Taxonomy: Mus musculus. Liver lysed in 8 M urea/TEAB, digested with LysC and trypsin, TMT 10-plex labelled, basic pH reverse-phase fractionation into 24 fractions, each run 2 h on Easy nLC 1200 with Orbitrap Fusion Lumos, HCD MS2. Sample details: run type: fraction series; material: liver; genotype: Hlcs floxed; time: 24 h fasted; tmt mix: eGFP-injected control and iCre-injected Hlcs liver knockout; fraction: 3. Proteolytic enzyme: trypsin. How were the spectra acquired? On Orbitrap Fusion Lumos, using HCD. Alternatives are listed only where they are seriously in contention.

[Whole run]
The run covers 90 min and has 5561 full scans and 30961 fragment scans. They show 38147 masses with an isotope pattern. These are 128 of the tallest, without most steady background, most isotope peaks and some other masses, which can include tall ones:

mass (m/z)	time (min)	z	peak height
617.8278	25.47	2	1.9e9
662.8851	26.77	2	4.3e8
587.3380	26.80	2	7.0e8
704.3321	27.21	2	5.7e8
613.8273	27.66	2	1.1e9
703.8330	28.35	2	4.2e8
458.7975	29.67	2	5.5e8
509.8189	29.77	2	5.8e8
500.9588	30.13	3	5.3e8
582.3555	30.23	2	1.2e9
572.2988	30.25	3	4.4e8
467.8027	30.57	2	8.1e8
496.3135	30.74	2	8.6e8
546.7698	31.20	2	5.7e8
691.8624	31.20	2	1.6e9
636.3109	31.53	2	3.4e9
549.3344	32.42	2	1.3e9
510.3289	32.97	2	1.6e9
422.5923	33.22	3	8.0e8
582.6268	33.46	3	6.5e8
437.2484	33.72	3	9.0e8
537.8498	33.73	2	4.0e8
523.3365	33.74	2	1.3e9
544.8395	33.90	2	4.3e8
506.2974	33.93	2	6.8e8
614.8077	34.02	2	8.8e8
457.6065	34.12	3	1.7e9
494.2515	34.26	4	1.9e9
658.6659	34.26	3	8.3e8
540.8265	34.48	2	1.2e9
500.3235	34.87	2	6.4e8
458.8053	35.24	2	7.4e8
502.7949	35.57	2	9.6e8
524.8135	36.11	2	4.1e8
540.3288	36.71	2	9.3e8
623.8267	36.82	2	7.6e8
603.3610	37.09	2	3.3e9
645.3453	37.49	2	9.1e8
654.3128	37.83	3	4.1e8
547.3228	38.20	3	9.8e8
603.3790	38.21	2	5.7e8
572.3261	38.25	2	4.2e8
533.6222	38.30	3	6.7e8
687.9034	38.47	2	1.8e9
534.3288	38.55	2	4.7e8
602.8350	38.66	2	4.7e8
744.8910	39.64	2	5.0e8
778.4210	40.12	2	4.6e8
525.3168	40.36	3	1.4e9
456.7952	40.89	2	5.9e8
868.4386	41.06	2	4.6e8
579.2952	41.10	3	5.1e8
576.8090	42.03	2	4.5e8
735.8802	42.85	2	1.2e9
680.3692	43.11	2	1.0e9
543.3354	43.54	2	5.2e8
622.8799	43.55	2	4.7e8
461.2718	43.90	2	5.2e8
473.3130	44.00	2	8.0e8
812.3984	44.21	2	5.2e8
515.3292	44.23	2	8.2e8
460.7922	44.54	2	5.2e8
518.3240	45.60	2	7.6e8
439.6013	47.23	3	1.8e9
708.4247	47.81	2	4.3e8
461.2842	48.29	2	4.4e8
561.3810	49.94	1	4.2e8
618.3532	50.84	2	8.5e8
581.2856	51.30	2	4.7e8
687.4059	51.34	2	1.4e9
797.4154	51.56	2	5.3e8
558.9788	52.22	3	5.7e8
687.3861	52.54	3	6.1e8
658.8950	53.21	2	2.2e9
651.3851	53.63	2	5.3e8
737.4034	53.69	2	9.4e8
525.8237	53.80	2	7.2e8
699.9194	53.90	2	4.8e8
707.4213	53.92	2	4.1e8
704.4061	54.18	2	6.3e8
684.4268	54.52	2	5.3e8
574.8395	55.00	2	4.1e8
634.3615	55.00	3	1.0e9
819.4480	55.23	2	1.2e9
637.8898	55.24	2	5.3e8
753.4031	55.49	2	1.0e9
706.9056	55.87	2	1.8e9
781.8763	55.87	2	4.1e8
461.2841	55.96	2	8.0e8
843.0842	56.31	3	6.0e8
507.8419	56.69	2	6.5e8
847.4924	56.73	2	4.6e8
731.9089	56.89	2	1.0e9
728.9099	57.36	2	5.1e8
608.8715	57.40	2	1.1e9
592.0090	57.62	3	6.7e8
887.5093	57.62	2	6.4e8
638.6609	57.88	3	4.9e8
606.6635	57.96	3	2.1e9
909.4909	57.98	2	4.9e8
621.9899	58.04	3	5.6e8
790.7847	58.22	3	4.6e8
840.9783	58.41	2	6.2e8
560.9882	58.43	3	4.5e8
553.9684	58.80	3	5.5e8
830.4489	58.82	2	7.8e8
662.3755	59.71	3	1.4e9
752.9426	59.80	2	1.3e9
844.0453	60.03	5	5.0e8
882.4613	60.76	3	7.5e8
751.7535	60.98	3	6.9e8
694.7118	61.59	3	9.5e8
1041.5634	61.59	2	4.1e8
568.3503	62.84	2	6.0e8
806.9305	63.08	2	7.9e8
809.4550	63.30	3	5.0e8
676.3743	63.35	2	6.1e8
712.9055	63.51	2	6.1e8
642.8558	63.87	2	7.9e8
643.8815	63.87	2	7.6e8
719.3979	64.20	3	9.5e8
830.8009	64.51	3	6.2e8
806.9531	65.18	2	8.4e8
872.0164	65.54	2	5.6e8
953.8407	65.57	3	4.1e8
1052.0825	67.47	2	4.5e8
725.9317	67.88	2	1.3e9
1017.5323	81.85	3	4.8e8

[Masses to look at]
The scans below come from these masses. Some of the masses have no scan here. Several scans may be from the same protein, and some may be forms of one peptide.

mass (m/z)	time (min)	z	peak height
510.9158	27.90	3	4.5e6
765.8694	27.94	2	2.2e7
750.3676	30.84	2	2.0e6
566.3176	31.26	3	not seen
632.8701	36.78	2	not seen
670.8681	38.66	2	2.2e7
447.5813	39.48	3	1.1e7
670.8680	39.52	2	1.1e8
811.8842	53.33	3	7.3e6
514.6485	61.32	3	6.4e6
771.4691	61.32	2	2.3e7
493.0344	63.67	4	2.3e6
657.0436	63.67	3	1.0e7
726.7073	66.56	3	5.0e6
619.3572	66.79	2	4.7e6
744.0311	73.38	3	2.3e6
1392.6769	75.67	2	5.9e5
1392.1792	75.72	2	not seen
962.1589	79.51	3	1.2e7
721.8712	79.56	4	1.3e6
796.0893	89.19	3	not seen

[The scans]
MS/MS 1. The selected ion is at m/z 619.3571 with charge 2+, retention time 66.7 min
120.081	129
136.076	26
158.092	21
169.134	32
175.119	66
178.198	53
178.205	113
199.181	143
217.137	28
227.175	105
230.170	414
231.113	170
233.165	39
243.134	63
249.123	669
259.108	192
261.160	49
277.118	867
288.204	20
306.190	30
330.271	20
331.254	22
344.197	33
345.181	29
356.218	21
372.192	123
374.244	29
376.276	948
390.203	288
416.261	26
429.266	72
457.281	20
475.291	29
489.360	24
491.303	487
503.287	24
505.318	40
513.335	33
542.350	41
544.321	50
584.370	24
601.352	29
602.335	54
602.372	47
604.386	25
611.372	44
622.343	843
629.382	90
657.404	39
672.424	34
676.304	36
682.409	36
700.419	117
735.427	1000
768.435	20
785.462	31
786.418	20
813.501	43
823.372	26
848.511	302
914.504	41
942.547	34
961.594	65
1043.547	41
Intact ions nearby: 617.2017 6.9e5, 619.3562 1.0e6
Peaks accounted for: 376.276 -> y1 +K(tmt), 491.303 -> y2 +D, 622.343 -> y3 +M, 735.427 -> y4 +L, 848.511 -> y5 +I, 961.594 -> y6 +L, 277.118 -> b2 +EF, 390.203 -> b3 +L, 503.287 -> b4 +I, 259.108 -> b2-H2O, 372.192 -> b3-H2O, 249.123 -> a2, 475.291 -> a4, 199.181 -> LI-CO internal, 227.175 -> LI internal, 233.165 -> FL-CO internal, 261.160 -> FL internal, 374.244 -> FLI internal, 120.081 -> F immonium, 230.170 -> intact tag
Interpretation: EFLILMDK(tmt)
Match confidence: 0.99

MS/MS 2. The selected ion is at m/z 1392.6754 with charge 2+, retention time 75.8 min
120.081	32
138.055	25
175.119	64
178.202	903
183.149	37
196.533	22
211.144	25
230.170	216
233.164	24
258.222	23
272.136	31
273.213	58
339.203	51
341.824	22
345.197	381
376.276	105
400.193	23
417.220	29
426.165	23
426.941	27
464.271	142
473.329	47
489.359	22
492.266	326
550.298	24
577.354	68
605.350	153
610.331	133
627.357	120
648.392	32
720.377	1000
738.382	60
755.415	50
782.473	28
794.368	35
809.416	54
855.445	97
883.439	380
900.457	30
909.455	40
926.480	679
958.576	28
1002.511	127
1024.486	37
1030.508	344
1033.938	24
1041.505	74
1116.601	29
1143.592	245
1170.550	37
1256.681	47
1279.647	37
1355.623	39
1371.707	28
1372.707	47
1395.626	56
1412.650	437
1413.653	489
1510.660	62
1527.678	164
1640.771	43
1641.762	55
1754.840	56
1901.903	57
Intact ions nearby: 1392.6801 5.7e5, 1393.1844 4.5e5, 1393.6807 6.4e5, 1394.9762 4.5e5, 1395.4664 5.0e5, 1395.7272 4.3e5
Peaks accounted for: 175.119 -> y1 +R, 417.220 -> y3 +QN, 627.357 -> y5 +PL, 755.415 -> y6 +Q, 926.480 -> y8 +GN, 1041.505 -> y9 +D, 1170.550 -> y10 +E, 1355.623 -> y12 +GQ, 1412.650 -> y13 +G, 1527.678 -> y14 +N(deam), 1640.771 -> y15 +I, 345.197 -> b1 +(tmt)-D, 492.266 -> b2 +F, 605.350 -> b3 +I, 720.377 -> b4 +D, 883.439 -> b5 +Y, 1030.508 -> b6 +F, 1143.592 -> b7 +L, 1256.681 -> b8 +I, 1371.707 -> b9 +N(deam), 272.136 -> y2-NH3, 400.193 -> y3-NH3, 610.331 -> y5-NH3, 738.382 -> y6-NH3, 909.455 -> y8-NH3, 1024.486 -> y9-NH3, 1395.626 -> y13-NH3, 1510.660 -> y14-NH3, 464.271 -> a2, 577.354 -> a3, 855.445 -> a5, 1002.511 -> a6, 183.149 -> PL-CO internal, 211.144 -> PL internal, 339.203 -> QPL internal, 426.165 -> DYF internal, 120.081 -> F immonium, 230.170 -> intact tag, 1372.707 -> b9 isotope, 1413.653 -> y13 isotope, 1641.762 -> y15 isotope
Interpretation: (tmt)-DFIDYFLIN(deam)GGQEDGNQPLQNR picked at isotope +1
Match confidence: 0.90

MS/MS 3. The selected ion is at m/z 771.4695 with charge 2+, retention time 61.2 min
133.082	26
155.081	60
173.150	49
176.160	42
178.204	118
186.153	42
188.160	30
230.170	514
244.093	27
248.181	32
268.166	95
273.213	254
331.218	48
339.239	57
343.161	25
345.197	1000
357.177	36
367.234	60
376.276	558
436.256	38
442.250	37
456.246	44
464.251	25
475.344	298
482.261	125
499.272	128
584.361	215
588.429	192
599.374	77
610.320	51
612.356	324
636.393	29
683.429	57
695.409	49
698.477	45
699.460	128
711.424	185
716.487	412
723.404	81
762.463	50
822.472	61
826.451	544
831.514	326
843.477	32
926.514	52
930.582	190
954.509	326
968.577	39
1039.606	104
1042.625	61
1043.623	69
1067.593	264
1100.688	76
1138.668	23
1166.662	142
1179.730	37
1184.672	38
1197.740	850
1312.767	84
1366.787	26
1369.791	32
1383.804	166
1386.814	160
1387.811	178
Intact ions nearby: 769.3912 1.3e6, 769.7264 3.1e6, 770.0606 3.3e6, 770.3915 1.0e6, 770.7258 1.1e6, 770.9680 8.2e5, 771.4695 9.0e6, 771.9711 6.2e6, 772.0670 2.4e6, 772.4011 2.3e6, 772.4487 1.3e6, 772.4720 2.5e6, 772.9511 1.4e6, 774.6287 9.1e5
Peaks accounted for: 376.276 -> y1 +K(tmt), 475.344 -> y2 +V, 588.429 -> y3 +L, 716.487 -> y4 +Q, 831.514 -> y5 +D, 930.582 -> y6 +V, 1100.688 -> y8 +GL, 1197.740 -> y9 +P, 599.374 -> y9++, 345.197 -> b1 +(tmt)-D, 442.250 -> b2 +P, 499.272 -> b3 +G, 612.356 -> b4 +L, 711.424 -> b5 +V, 826.451 -> b6 +D, 954.509 -> b7 +Q, 1067.593 -> b8 +L, 1166.662 -> b9 +V, 698.477 -> y4-H2O, 699.460 -> y4-NH3, 1179.730 -> y9-H2O, 584.361 -> a4, 683.429 -> a5, 926.514 -> a7, 1039.606 -> a8, 1138.668 -> a9, 762.463 -> parent-H2O++, 155.081 -> PG internal, 244.093 -> DQ internal, 268.166 -> PGL internal, 343.161 -> VDQ internal, 357.177 -> DQL internal, 367.234 -> PGLV internal, 456.246 -> LVDQ internal, 482.261 -> PGLVD internal, 610.320 -> PGLVDQ internal, 230.170 -> intact tag
Interpretation: (tmt)-DPGLVDQLVK(tmt)
Match confidence: 0.99

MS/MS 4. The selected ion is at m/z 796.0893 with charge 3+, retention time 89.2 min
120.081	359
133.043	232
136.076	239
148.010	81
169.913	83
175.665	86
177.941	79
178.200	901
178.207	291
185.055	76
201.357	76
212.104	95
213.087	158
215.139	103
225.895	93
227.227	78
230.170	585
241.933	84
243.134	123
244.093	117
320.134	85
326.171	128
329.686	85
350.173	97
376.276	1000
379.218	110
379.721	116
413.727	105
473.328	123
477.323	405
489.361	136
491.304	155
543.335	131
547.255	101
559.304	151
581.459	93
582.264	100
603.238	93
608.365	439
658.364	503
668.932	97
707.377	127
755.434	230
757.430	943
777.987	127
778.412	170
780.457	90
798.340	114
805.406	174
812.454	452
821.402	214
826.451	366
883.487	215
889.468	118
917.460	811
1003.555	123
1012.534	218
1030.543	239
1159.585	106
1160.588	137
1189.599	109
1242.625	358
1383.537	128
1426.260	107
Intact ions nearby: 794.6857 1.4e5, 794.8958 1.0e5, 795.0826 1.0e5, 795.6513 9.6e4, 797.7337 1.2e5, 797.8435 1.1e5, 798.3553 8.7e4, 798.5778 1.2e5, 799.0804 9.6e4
Peaks accounted for: no assignments
Interpretation: unknown

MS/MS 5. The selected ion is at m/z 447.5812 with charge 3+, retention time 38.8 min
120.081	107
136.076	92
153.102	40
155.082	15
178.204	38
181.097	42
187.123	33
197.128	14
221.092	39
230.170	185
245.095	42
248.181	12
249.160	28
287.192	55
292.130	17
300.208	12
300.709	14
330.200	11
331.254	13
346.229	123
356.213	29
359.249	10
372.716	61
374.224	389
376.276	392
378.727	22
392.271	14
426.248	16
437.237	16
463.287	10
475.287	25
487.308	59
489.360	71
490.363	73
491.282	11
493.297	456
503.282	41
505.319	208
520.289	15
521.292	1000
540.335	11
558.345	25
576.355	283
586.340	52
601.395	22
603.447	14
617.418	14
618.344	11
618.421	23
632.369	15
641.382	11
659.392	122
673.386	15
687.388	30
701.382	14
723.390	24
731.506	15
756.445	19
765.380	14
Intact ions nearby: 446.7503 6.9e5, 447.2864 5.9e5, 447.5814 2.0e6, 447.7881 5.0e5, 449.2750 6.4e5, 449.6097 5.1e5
Peaks accounted for: 376.276 -> y1 +K(tmt), 505.319 -> y2 +E, 576.355 -> y3 +A, 723.390 -> y4 +M(ox), 287.192 -> b1 +(tmt)-G, 374.224 -> b2 +S, 521.292 -> b3 +F, 618.344 -> b4 +P, 765.380 -> b5 +M(ox), 359.249 -> y1-NH3, 487.308 -> y2-H2O, 558.345 -> y3-H2O, 659.392 -> y4-CH4SO, 756.445 -> y5-CH4SO, 356.213 -> b2-H2O, 503.282 -> b3-H2O, 701.382 -> b5-CH4SO, 346.229 -> a2, 493.297 -> a3, 426.248 -> parent-CH4SO+++, 245.095 -> PM(ox) internal, 120.081 -> F immonium, 230.170 -> intact tag
Interpretation: (tmt)-GSFPM(ox)AEK(tmt)
Match confidence: 0.99

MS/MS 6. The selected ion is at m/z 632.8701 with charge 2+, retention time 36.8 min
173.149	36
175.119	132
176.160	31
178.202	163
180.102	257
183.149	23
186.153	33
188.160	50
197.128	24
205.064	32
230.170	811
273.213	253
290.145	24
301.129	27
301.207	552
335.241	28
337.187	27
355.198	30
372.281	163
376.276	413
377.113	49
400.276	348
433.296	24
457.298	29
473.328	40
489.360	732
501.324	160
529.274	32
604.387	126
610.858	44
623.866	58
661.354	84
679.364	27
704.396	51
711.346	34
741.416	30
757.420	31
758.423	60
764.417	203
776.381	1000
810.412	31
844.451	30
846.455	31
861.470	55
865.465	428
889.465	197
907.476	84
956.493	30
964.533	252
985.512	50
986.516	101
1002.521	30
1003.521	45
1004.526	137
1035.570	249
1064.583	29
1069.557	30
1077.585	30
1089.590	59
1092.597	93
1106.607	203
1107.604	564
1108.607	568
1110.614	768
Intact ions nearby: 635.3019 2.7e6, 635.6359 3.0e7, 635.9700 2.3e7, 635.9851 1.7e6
Peaks accounted for: 376.276 -> y1 +K(tmt), 489.360 -> y2 +I, 604.387 -> y3 +D, 764.417 -> y4 +C(cam), 865.465 -> y5 +T, 964.533 -> y6 +V, 301.207 -> b1 +(tmt)-A, 400.276 -> b2 +V, 501.324 -> b3 +T, 661.354 -> b4 +C(cam), 776.381 -> b5 +D, 889.465 -> b6 +I, 273.213 -> a1, 372.281 -> a2, 473.328 -> a3, 861.470 -> a6, 623.866 -> parent-H2O++, 377.113 -> TC(cam)D internal, 230.170 -> intact tag
Interpretation: (tmt)-AVTC(cam)DIK(tmt)
Match confidence: 0.99

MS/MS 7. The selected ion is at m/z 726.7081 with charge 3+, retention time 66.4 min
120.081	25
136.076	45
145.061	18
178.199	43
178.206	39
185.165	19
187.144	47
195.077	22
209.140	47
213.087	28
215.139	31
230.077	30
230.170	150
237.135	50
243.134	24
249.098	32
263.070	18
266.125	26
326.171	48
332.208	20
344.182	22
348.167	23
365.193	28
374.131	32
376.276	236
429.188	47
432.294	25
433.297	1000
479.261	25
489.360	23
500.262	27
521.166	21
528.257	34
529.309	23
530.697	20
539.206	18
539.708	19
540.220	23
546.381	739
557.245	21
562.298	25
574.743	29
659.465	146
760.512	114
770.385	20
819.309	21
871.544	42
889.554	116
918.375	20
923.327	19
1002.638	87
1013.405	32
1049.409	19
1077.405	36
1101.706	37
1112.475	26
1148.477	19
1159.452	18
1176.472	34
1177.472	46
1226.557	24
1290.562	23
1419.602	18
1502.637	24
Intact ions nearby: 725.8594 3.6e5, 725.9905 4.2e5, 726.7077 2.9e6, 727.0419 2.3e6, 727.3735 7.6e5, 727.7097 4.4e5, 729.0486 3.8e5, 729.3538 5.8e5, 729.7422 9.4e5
Peaks accounted for: 376.276 -> y1 +K(tmt), 433.297 -> y2 +G, 546.381 -> y3 +I, 659.465 -> y4 +L, 760.512 -> y5 +T, 889.554 -> y6 +E, 1002.638 -> y7 +I, 1101.706 -> y8 +V, 145.061 -> b2 +GS, 374.131 -> b4 +ND, 521.166 -> b5 +M(ox), 1077.405 -> b9, 539.206 -> b9++, 1176.472 -> b10 +V, 871.544 -> y6-H2O, 923.327 -> b8-NH3, 1013.405 -> b9-CH4SO, 530.697 -> b9-NH3++, 1112.475 -> b10-CH4SO, 1159.452 -> b10-NH3, 1049.409 -> a9, 1148.477 -> a10, 187.144 -> TL-CO internal, 209.140 -> HV-CO internal, 215.139 -> TL internal, 230.077 -> ND internal, 237.135 -> HV internal, 243.134 -> IE internal, 263.070 -> DM(ox) internal, 266.125 -> QH internal, 326.171 -> IET-H2O internal, 344.182 -> IET internal, 365.193 -> QHV internal, 429.188 -> YQH internal, 479.261 -> HVIE internal, 528.257 -> YQHV internal, 557.245 -> QYQH internal, 136.076 -> Y immonium, 230.170 -> intact tag, 539.708 -> b9++ isotope, 1177.472 -> b10 isotope
Interpretation: GSNDM(ox)QYQHVIETLIGK(tmt)
Match confidence: 0.99

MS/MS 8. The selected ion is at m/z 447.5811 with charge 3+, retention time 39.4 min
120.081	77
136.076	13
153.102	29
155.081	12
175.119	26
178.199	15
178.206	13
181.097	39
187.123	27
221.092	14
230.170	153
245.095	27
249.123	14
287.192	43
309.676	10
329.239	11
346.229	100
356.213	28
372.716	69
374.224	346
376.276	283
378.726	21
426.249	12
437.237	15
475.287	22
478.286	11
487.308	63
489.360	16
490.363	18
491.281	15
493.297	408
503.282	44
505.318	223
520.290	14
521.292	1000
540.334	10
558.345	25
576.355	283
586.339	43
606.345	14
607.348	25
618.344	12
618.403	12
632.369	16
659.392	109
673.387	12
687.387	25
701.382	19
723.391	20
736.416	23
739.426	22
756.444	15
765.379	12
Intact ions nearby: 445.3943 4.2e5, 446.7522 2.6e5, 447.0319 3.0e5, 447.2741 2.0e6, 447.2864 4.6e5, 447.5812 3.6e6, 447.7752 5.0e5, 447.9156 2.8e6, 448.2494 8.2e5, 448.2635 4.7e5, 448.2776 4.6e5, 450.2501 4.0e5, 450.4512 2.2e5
Same precursor as scan 5. Shared peaks include scan 5's b2, b3, b4, b5, y1, y2, y3 and y4.
Peaks accounted for: 376.276 -> y1 +K(tmt), 505.318 -> y2 +E, 576.355 -> y3 +A, 723.391 -> y4 +M(ox), 287.192 -> b1 +(tmt)-G, 374.224 -> b2 +S, 521.292 -> b3 +F, 618.344 -> b4 +P, 765.379 -> b5 +M(ox), 487.308 -> y2-H2O, 558.345 -> y3-H2O, 659.392 -> y4-CH4SO, 756.444 -> y5-CH4SO, 356.213 -> b2-H2O, 503.282 -> b3-H2O, 701.382 -> b5-CH4SO, 346.229 -> a2, 493.297 -> a3, 426.249 -> parent-CH4SO+++, 245.095 -> PM(ox) internal, 120.081 -> F immonium, 230.170 -> intact tag
Interpretation: (tmt)-GSFPM(ox)AEK(tmt)
Match confidence: 0.99

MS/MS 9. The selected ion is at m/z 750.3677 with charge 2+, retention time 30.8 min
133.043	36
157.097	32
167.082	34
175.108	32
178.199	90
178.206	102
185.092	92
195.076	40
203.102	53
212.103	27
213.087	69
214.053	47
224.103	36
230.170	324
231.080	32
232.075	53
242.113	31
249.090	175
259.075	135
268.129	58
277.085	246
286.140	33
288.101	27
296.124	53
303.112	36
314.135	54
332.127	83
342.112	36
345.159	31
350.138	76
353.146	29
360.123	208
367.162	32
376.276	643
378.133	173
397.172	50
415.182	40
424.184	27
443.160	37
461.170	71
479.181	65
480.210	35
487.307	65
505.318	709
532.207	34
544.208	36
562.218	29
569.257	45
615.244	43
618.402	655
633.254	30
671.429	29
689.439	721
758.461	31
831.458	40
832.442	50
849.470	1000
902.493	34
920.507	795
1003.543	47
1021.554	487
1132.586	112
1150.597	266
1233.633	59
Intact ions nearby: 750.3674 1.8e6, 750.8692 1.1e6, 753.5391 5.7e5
Peaks accounted for: 376.276 -> y1 +K(tmt), 505.318 -> y2 +E, 618.402 -> y3 +L, 689.439 -> y4 +A, 849.470 -> y5 +C(cam), 920.507 -> y6 +A, 1021.554 -> y7 +T, 1150.597 -> y8 +E, 203.102 -> b2 +TT, 350.138 -> b3 +M(ox), 479.181 -> b4 +E, 487.307 -> y2-H2O, 671.429 -> y4-H2O, 831.458 -> y5-H2O, 832.442 -> y5-NH3, 902.493 -> y6-H2O, 1003.543 -> y7-H2O, 1132.586 -> y8-H2O, 1233.633 -> y9-CH4SO, 185.092 -> b2-H2O, 286.140 -> b3-CH4SO, 332.127 -> b3-H2O, 415.182 -> b4-CH4SO, 461.170 -> b4-H2O, 562.218 -> b5-H2O, 633.254 -> b6-H2O, 175.108 -> a2, 231.080 -> TM(ox)-H2O internal, 232.075 -> AC(cam) internal, 249.090 -> TM(ox) internal, 259.075 -> M(ox)E-H2O internal, 277.085 -> M(ox)E internal, 303.112 -> AC(cam)A internal, 345.159 -> C(cam)AL internal, 360.123 -> TM(ox)E-H2O internal, 378.133 -> TM(ox)E internal, 133.043 -> C(cam) immonium, 230.170 -> intact tag
Interpretation: TTM(ox)ETAC(cam)ALEK(tmt)
Match confidence: 0.99

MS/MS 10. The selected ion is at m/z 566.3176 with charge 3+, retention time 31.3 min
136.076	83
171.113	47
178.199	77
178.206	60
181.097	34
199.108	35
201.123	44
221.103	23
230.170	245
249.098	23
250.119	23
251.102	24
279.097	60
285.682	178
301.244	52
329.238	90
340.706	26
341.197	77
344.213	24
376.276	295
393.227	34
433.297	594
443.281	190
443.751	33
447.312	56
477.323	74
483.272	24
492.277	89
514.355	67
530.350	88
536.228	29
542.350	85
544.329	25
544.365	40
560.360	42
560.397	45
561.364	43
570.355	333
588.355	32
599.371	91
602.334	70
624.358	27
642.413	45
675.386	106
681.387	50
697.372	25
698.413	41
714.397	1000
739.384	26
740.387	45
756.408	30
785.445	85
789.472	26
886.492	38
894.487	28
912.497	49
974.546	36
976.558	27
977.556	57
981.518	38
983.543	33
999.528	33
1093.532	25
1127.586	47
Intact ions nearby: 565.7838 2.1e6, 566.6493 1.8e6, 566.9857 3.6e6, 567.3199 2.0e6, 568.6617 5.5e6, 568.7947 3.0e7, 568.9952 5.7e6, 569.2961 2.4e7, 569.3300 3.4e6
Peaks accounted for: 376.276 -> y1 +K(tmt), 433.297 -> y2 +G, 570.355 -> y3 +H, 285.682 -> y3++, 698.413 -> y4 +Q, 785.445 -> y5 +S, 393.227 -> y5++, 886.492 -> y6 +T, 443.751 -> y6++, 983.543 -> y7 +P, 492.277 -> y7++, 329.238 -> b1 +(tmt)-V, 443.281 -> b2 +N, 542.350 -> b3 +V, 599.371 -> b4 +G, 714.397 -> b5 +D, 912.497 -> b7 +PT, 999.528 -> b8 +S, 1127.586 -> b9 +Q, 681.387 -> y4-NH3, 341.197 -> y4-NH3++, 483.272 -> y7-H2O++, 697.372 -> b5-NH3, 894.487 -> b7-H2O, 981.518 -> b8-H2O, 301.244 -> a1, 514.355 -> a3, 171.113 -> PT-CO internal, 181.097 -> PT-H2O internal, 199.108 -> PT internal, 230.170 -> intact tag
Interpretation: (tmt)-VNVGDPTSQHGK(tmt)
Match confidence: 0.99

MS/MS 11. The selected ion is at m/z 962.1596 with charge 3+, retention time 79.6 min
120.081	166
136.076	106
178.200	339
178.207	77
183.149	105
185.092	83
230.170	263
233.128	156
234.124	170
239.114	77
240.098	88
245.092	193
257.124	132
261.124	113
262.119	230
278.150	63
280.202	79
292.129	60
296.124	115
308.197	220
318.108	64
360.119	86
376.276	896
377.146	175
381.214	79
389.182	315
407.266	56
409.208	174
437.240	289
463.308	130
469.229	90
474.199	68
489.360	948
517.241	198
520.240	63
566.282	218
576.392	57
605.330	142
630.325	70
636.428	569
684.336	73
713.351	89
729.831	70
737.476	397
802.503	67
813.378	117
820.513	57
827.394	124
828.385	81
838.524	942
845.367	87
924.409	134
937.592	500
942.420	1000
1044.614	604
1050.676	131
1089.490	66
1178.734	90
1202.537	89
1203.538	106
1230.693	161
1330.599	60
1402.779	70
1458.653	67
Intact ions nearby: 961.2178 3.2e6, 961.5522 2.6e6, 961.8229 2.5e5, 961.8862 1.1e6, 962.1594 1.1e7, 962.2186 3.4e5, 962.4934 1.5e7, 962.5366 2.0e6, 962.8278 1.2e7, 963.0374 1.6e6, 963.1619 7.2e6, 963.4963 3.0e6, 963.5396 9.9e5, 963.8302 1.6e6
Peaks accounted for: 376.276 -> y1 +K(tmt), 489.360 -> y2 +I, 636.428 -> y3 +F, 737.476 -> y4 +T, 838.524 -> y5 +T, 937.592 -> y6 +V, 1050.676 -> y7 +L, 1178.734 -> y8 +Q, 262.119 -> b2 +NF, 377.146 -> b3 +D, 474.199 -> b4 +P, 684.336 -> b6 +PI, 813.378 -> b7 +E, 942.420 -> b8 +E, 1089.490 -> b9 +F, 1203.538 -> b10 +N, 820.513 -> y5-H2O, 245.092 -> b2-NH3, 360.119 -> b3-NH3, 924.409 -> b8-H2O, 234.124 -> a2, 233.128 -> PY-CO internal, 257.124 -> QQ internal, 261.124 -> PY internal, 292.129 -> YQ internal, 308.197 -> PPI internal, 389.182 -> PYQ internal, 437.240 -> PPIE internal, 469.229 -> PIEE internal, 517.241 -> PYQQ internal, 566.282 -> PPIEE internal, 630.325 -> PYQQL internal, 713.351 -> PPIEEF internal, 120.081 -> F immonium, 136.076 -> Y immonium, 230.170 -> intact tag
Interpretation: NFDPPIEEFNDPYQQLVTTFIK(tmt)
Match confidence: 0.99

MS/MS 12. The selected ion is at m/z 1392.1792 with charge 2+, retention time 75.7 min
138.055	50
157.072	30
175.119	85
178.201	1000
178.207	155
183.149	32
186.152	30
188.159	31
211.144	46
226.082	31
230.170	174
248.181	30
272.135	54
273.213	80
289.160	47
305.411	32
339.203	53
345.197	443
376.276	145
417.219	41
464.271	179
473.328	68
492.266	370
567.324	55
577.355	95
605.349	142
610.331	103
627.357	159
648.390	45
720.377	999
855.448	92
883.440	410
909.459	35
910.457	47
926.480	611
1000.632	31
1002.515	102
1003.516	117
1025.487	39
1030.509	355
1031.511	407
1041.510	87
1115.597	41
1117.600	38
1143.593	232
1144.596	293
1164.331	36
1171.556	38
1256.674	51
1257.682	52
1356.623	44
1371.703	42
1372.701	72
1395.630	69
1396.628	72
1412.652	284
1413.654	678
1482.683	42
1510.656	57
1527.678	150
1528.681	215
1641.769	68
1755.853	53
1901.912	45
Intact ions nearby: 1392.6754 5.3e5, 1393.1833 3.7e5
Peaks accounted for: 175.119 -> y1 +R, 289.160 -> y2 +N, 417.219 -> y3 +Q, 627.357 -> y5 +PL, 926.480 -> y8 +GNQ, 1041.510 -> y9 +D, 1412.652 -> y13, 1527.678 -> y14 +N(deam), 345.197 -> b1 +(tmt)-D, 492.266 -> b2 +F, 605.349 -> b3 +I, 720.377 -> b4 +D, 883.440 -> b5 +Y, 1030.509 -> b6 +F, 1143.593 -> b7 +L, 1256.674 -> b8 +I, 1371.703 -> b9 +N(deam), 272.135 -> y2-NH3, 610.331 -> y5-NH3, 909.459 -> y8-NH3, 1395.630 -> y13-NH3, 1510.656 -> y14-NH3, 464.271 -> a2, 577.355 -> a3, 855.448 -> a5, 1002.515 -> a6, 1115.597 -> a7, 183.149 -> PL-CO internal, 211.144 -> PL internal, 339.203 -> QPL internal, 230.170 -> intact tag, 1003.516 -> a6 isotope, 1031.511 -> b6 isotope, 1144.596 -> b7 isotope, 1257.682 -> b8 isotope, 1396.628 -> y13-NH3 isotope, 1528.681 -> y14 isotope
Interpretation: (tmt)-DFIDYFLIN(deam)GGQEDGNQPLQNR
Match confidence: 0.99

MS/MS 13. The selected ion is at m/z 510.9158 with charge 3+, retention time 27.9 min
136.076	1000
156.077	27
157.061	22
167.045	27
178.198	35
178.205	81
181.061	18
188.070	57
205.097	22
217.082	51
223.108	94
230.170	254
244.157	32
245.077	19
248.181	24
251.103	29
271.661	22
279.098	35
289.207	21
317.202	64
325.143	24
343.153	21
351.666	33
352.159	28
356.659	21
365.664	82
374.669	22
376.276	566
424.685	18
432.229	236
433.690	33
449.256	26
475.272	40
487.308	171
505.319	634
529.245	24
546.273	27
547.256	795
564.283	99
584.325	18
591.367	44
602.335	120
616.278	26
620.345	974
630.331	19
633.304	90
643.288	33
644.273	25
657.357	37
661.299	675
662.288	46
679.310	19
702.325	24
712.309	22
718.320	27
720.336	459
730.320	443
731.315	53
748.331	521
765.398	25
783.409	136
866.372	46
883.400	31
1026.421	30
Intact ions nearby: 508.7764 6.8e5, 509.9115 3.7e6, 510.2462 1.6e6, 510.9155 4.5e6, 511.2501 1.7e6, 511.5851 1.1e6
Peaks accounted for: 376.276 -> y1 +K(tmt), 505.319 -> y2 +E, 620.345 -> y3 +D, 783.409 -> y4 +Y, 317.202 -> b1 +(tmt)-S, 432.229 -> b2 +D, 547.256 -> b3 +D, 661.299 -> b4 +N, 748.331 -> b5 +S, 1026.421 -> b7 +YD, 487.308 -> y2-H2O, 244.157 -> y2-H2O++, 602.335 -> y3-H2O, 765.398 -> y4-H2O, 529.245 -> b3-H2O, 643.288 -> b4-H2O, 644.273 -> b4-NH3, 730.320 -> b5-H2O, 289.207 -> a1, 633.304 -> a4, 720.336 -> a5, 217.082 -> DE-CO internal, 223.108 -> SY-CO internal, 245.077 -> DE internal, 251.103 -> SY internal, 279.098 -> YD internal, 136.076 -> Y immonium, 230.170 -> intact tag
Interpretation: (tmt)-SDDNSYDEK(tmt)
Match confidence: 0.99

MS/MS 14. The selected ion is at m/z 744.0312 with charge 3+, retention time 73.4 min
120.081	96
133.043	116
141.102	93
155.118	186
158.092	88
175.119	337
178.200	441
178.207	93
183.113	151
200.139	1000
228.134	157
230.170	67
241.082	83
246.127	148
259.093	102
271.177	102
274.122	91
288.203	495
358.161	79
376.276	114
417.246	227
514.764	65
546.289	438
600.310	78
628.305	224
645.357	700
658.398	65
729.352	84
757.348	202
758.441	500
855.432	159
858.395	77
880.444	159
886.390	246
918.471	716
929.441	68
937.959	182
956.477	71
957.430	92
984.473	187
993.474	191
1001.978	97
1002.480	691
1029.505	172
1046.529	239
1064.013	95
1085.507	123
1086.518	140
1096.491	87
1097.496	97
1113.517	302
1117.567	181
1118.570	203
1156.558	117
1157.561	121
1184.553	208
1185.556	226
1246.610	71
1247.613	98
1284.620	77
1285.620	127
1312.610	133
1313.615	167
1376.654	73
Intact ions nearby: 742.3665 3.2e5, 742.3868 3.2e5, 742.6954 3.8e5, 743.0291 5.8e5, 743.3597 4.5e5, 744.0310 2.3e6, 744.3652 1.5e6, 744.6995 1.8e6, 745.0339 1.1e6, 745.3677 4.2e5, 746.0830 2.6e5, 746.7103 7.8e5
Peaks accounted for: 175.119 -> y1 +R, 288.203 -> y2 +L, 417.246 -> y3 +E, 546.289 -> y4 +E, 645.357 -> y5 +V, 758.441 -> y6 +L, 918.471 -> y7 +C(cam), 1046.529 -> y8 +Q, 1117.567 -> y9 +A, 1246.610 -> y10 +E, 1001.978 -> y16++, 228.134 -> b2 +NI, 628.305 -> b5 +EDR, 855.432 -> b7 +VQ, 984.473 -> b8 +E, 1113.517 -> b9 +E, 1184.553 -> b10 +A, 1312.610 -> b11 +Q, 158.092 -> y1-NH3, 271.177 -> y2-NH3, 1029.505 -> y8-NH3, 514.764 -> y8-H2O++, 993.474 -> y16-NH3++, 1096.491 -> b9-NH3, 200.139 -> a2, 600.310 -> a5, 956.477 -> a8, 1156.558 -> a10, 1284.620 -> a11, 241.082 -> EE-H2O internal, 246.127 -> C(cam)L-CO internal, 259.093 -> EE internal, 274.122 -> C(cam)L internal, 358.161 -> IED internal, 133.043 -> C(cam) immonium, 1097.496 -> b9-NH3 isotope, 1118.570 -> y9 isotope, 1157.561 -> a10 isotope, 1185.556 -> b10 isotope, 1247.613 -> y10 isotope, 1313.615 -> b11 isotope
Interpretation: NIEDRVQEEAQC(cam)LVEELR
Match confidence: 0.99

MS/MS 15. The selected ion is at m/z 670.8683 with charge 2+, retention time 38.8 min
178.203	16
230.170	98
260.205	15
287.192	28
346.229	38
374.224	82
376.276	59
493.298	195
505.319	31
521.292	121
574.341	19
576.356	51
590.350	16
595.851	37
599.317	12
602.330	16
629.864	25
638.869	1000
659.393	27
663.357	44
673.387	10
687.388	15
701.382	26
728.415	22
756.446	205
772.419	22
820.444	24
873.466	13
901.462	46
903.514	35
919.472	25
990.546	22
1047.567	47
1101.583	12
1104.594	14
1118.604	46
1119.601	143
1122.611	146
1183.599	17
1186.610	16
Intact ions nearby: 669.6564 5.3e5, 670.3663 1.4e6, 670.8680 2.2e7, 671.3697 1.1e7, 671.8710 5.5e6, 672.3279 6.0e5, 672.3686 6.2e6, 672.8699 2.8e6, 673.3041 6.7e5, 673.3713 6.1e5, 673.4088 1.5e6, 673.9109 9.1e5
Same neutral mass as scan 5, at another charge and at about the same time. Shared peaks include that scan's b1, b2, b3, y1, y2 and y3.
Peaks accounted for: 376.276 -> y1 +K(tmt), 505.319 -> y2 +E, 576.356 -> y3 +A, 820.444 -> y5 +PM(ox), 287.192 -> b1 +(tmt)-G, 374.224 -> b2 +S, 521.292 -> b3 +F, 659.393 -> y4-CH4SO, 756.446 -> y5-CH4SO, 903.514 -> y6-CH4SO, 990.546 -> y7-CH4SO, 701.382 -> b5-CH4SO, 772.419 -> b6-CH4SO, 901.462 -> b7-CH4SO, 346.229 -> a2, 493.298 -> a3, 638.869 -> parent-CH4SO++, 230.170 -> intact tag
Interpretation: (tmt)-GSFPM(ox)AEK(tmt)
Match confidence: 0.99

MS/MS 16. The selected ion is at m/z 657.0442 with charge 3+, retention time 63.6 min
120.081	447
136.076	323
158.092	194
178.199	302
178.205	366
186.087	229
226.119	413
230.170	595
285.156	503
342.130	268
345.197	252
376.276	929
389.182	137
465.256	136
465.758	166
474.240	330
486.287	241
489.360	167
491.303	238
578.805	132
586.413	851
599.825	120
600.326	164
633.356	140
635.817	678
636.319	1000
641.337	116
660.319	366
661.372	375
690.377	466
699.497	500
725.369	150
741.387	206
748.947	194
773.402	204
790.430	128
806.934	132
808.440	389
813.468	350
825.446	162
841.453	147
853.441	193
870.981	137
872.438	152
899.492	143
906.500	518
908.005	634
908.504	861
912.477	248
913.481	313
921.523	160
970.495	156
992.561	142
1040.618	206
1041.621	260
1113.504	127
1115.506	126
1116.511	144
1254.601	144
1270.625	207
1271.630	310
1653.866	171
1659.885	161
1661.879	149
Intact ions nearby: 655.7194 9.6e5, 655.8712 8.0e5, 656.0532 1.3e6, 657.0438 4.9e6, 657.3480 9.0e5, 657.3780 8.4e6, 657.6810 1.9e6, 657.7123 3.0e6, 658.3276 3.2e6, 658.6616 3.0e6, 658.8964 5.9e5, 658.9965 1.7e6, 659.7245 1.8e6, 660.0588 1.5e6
Peaks accounted for: 376.276 -> y1 +K(tmt), 489.360 -> y2 +I, 586.413 -> y3 +P, 699.497 -> y4 +L, 1040.618 -> y7 +PED, 345.197 -> b1 +(tmt)-D, 474.240 -> b2 +E, 660.319 -> b3 +W, 773.402 -> b4 +L, 465.256 -> b5++ +R, 1270.625 -> b8 +PED, 635.817 -> b8++, 912.477 -> b5-NH3, 342.130 -> PED internal, 230.170 -> intact tag, 636.319 -> b8++ isotope, 1041.621 -> y7 isotope, 1271.630 -> b8 isotope
Interpretation: (tmt)-DEWLRPEDLPIK(tmt)
Match confidence: 0.99

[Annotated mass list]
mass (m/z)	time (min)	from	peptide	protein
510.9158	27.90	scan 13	(tmt)-SDDNSYDEK(tmt)	Sars1
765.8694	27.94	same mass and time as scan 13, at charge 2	(tmt)-SDDNSYDEK(tmt)	Sars1
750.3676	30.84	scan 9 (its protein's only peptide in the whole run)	TTM(ox)ETAC(cam)ALEK(tmt)	Fbxo22 (rests on one peptide)
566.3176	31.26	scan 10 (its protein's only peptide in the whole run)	(tmt)-VNVGDPTSQHGK(tmt)	Complement C2 (B8JJN0) (rests on one peptide)
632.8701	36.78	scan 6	(tmt)-AVTC(cam)DIK(tmt)	Cyp2c29 (or a close relative)
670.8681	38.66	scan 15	(tmt)-GSFPM(ox)AEK(tmt)	Cyp2c29
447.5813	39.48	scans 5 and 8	(tmt)-GSFPM(ox)AEK(tmt)	Cyp2c29
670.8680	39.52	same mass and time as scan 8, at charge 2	(tmt)-GSFPM(ox)AEK(tmt)	Cyp2c29
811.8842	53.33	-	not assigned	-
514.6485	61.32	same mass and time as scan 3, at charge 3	(tmt)-DPGLVDQLVK(tmt)	Sars1
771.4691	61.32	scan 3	(tmt)-DPGLVDQLVK(tmt)	Sars1
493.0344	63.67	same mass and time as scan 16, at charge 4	(tmt)-DEWLRPEDLPIK(tmt)	Sars1
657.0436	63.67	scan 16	(tmt)-DEWLRPEDLPIK(tmt)	Sars1
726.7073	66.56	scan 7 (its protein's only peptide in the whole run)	GSNDM(ox)QYQHVIETLIGK(tmt)	Cct5 (rests on one peptide)
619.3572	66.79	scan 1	EFLILMDK(tmt)	Cyp2c29
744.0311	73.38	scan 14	NIEDRVQEEAQC(cam)LVEELR	Cyp2c29 (or a close relative)
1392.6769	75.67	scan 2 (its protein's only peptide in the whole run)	(tmt)-DFIDYFLIN(deam)GGQEDGNQPLQNR picked at isotope +1	Cyp2c37 (rests on one peptide)
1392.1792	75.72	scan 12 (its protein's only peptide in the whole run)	(tmt)-DFIDYFLIN(deam)GGQEDGNQPLQNR	Cyp2c37 (rests on one peptide)
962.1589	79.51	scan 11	NFDPPIEEFNDPYQQLVTTFIK(tmt)	Pcyox1
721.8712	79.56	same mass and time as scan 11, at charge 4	NFDPPIEEFNDPYQQLVTTFIK(tmt)	Pcyox1
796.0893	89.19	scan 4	not assigned	-

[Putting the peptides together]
- Scans 1, 5, 6, 8, 14 and 15: 4 peptides of Cytochrome P450 2C29 (Cyp2c29, Q64458). These scans cover residues 98-105, 140-157, 193-200 and 369-375 of its 490 residues. 2 of the peptides could also come from a close relative.
- Scans 3, 13 and 16: 3 peptides of Serine--tRNA ligase, cytoplasmic (Sars1, P26638). These scans cover residues 29-38, 258-266 and 282-293 of its 512 residues.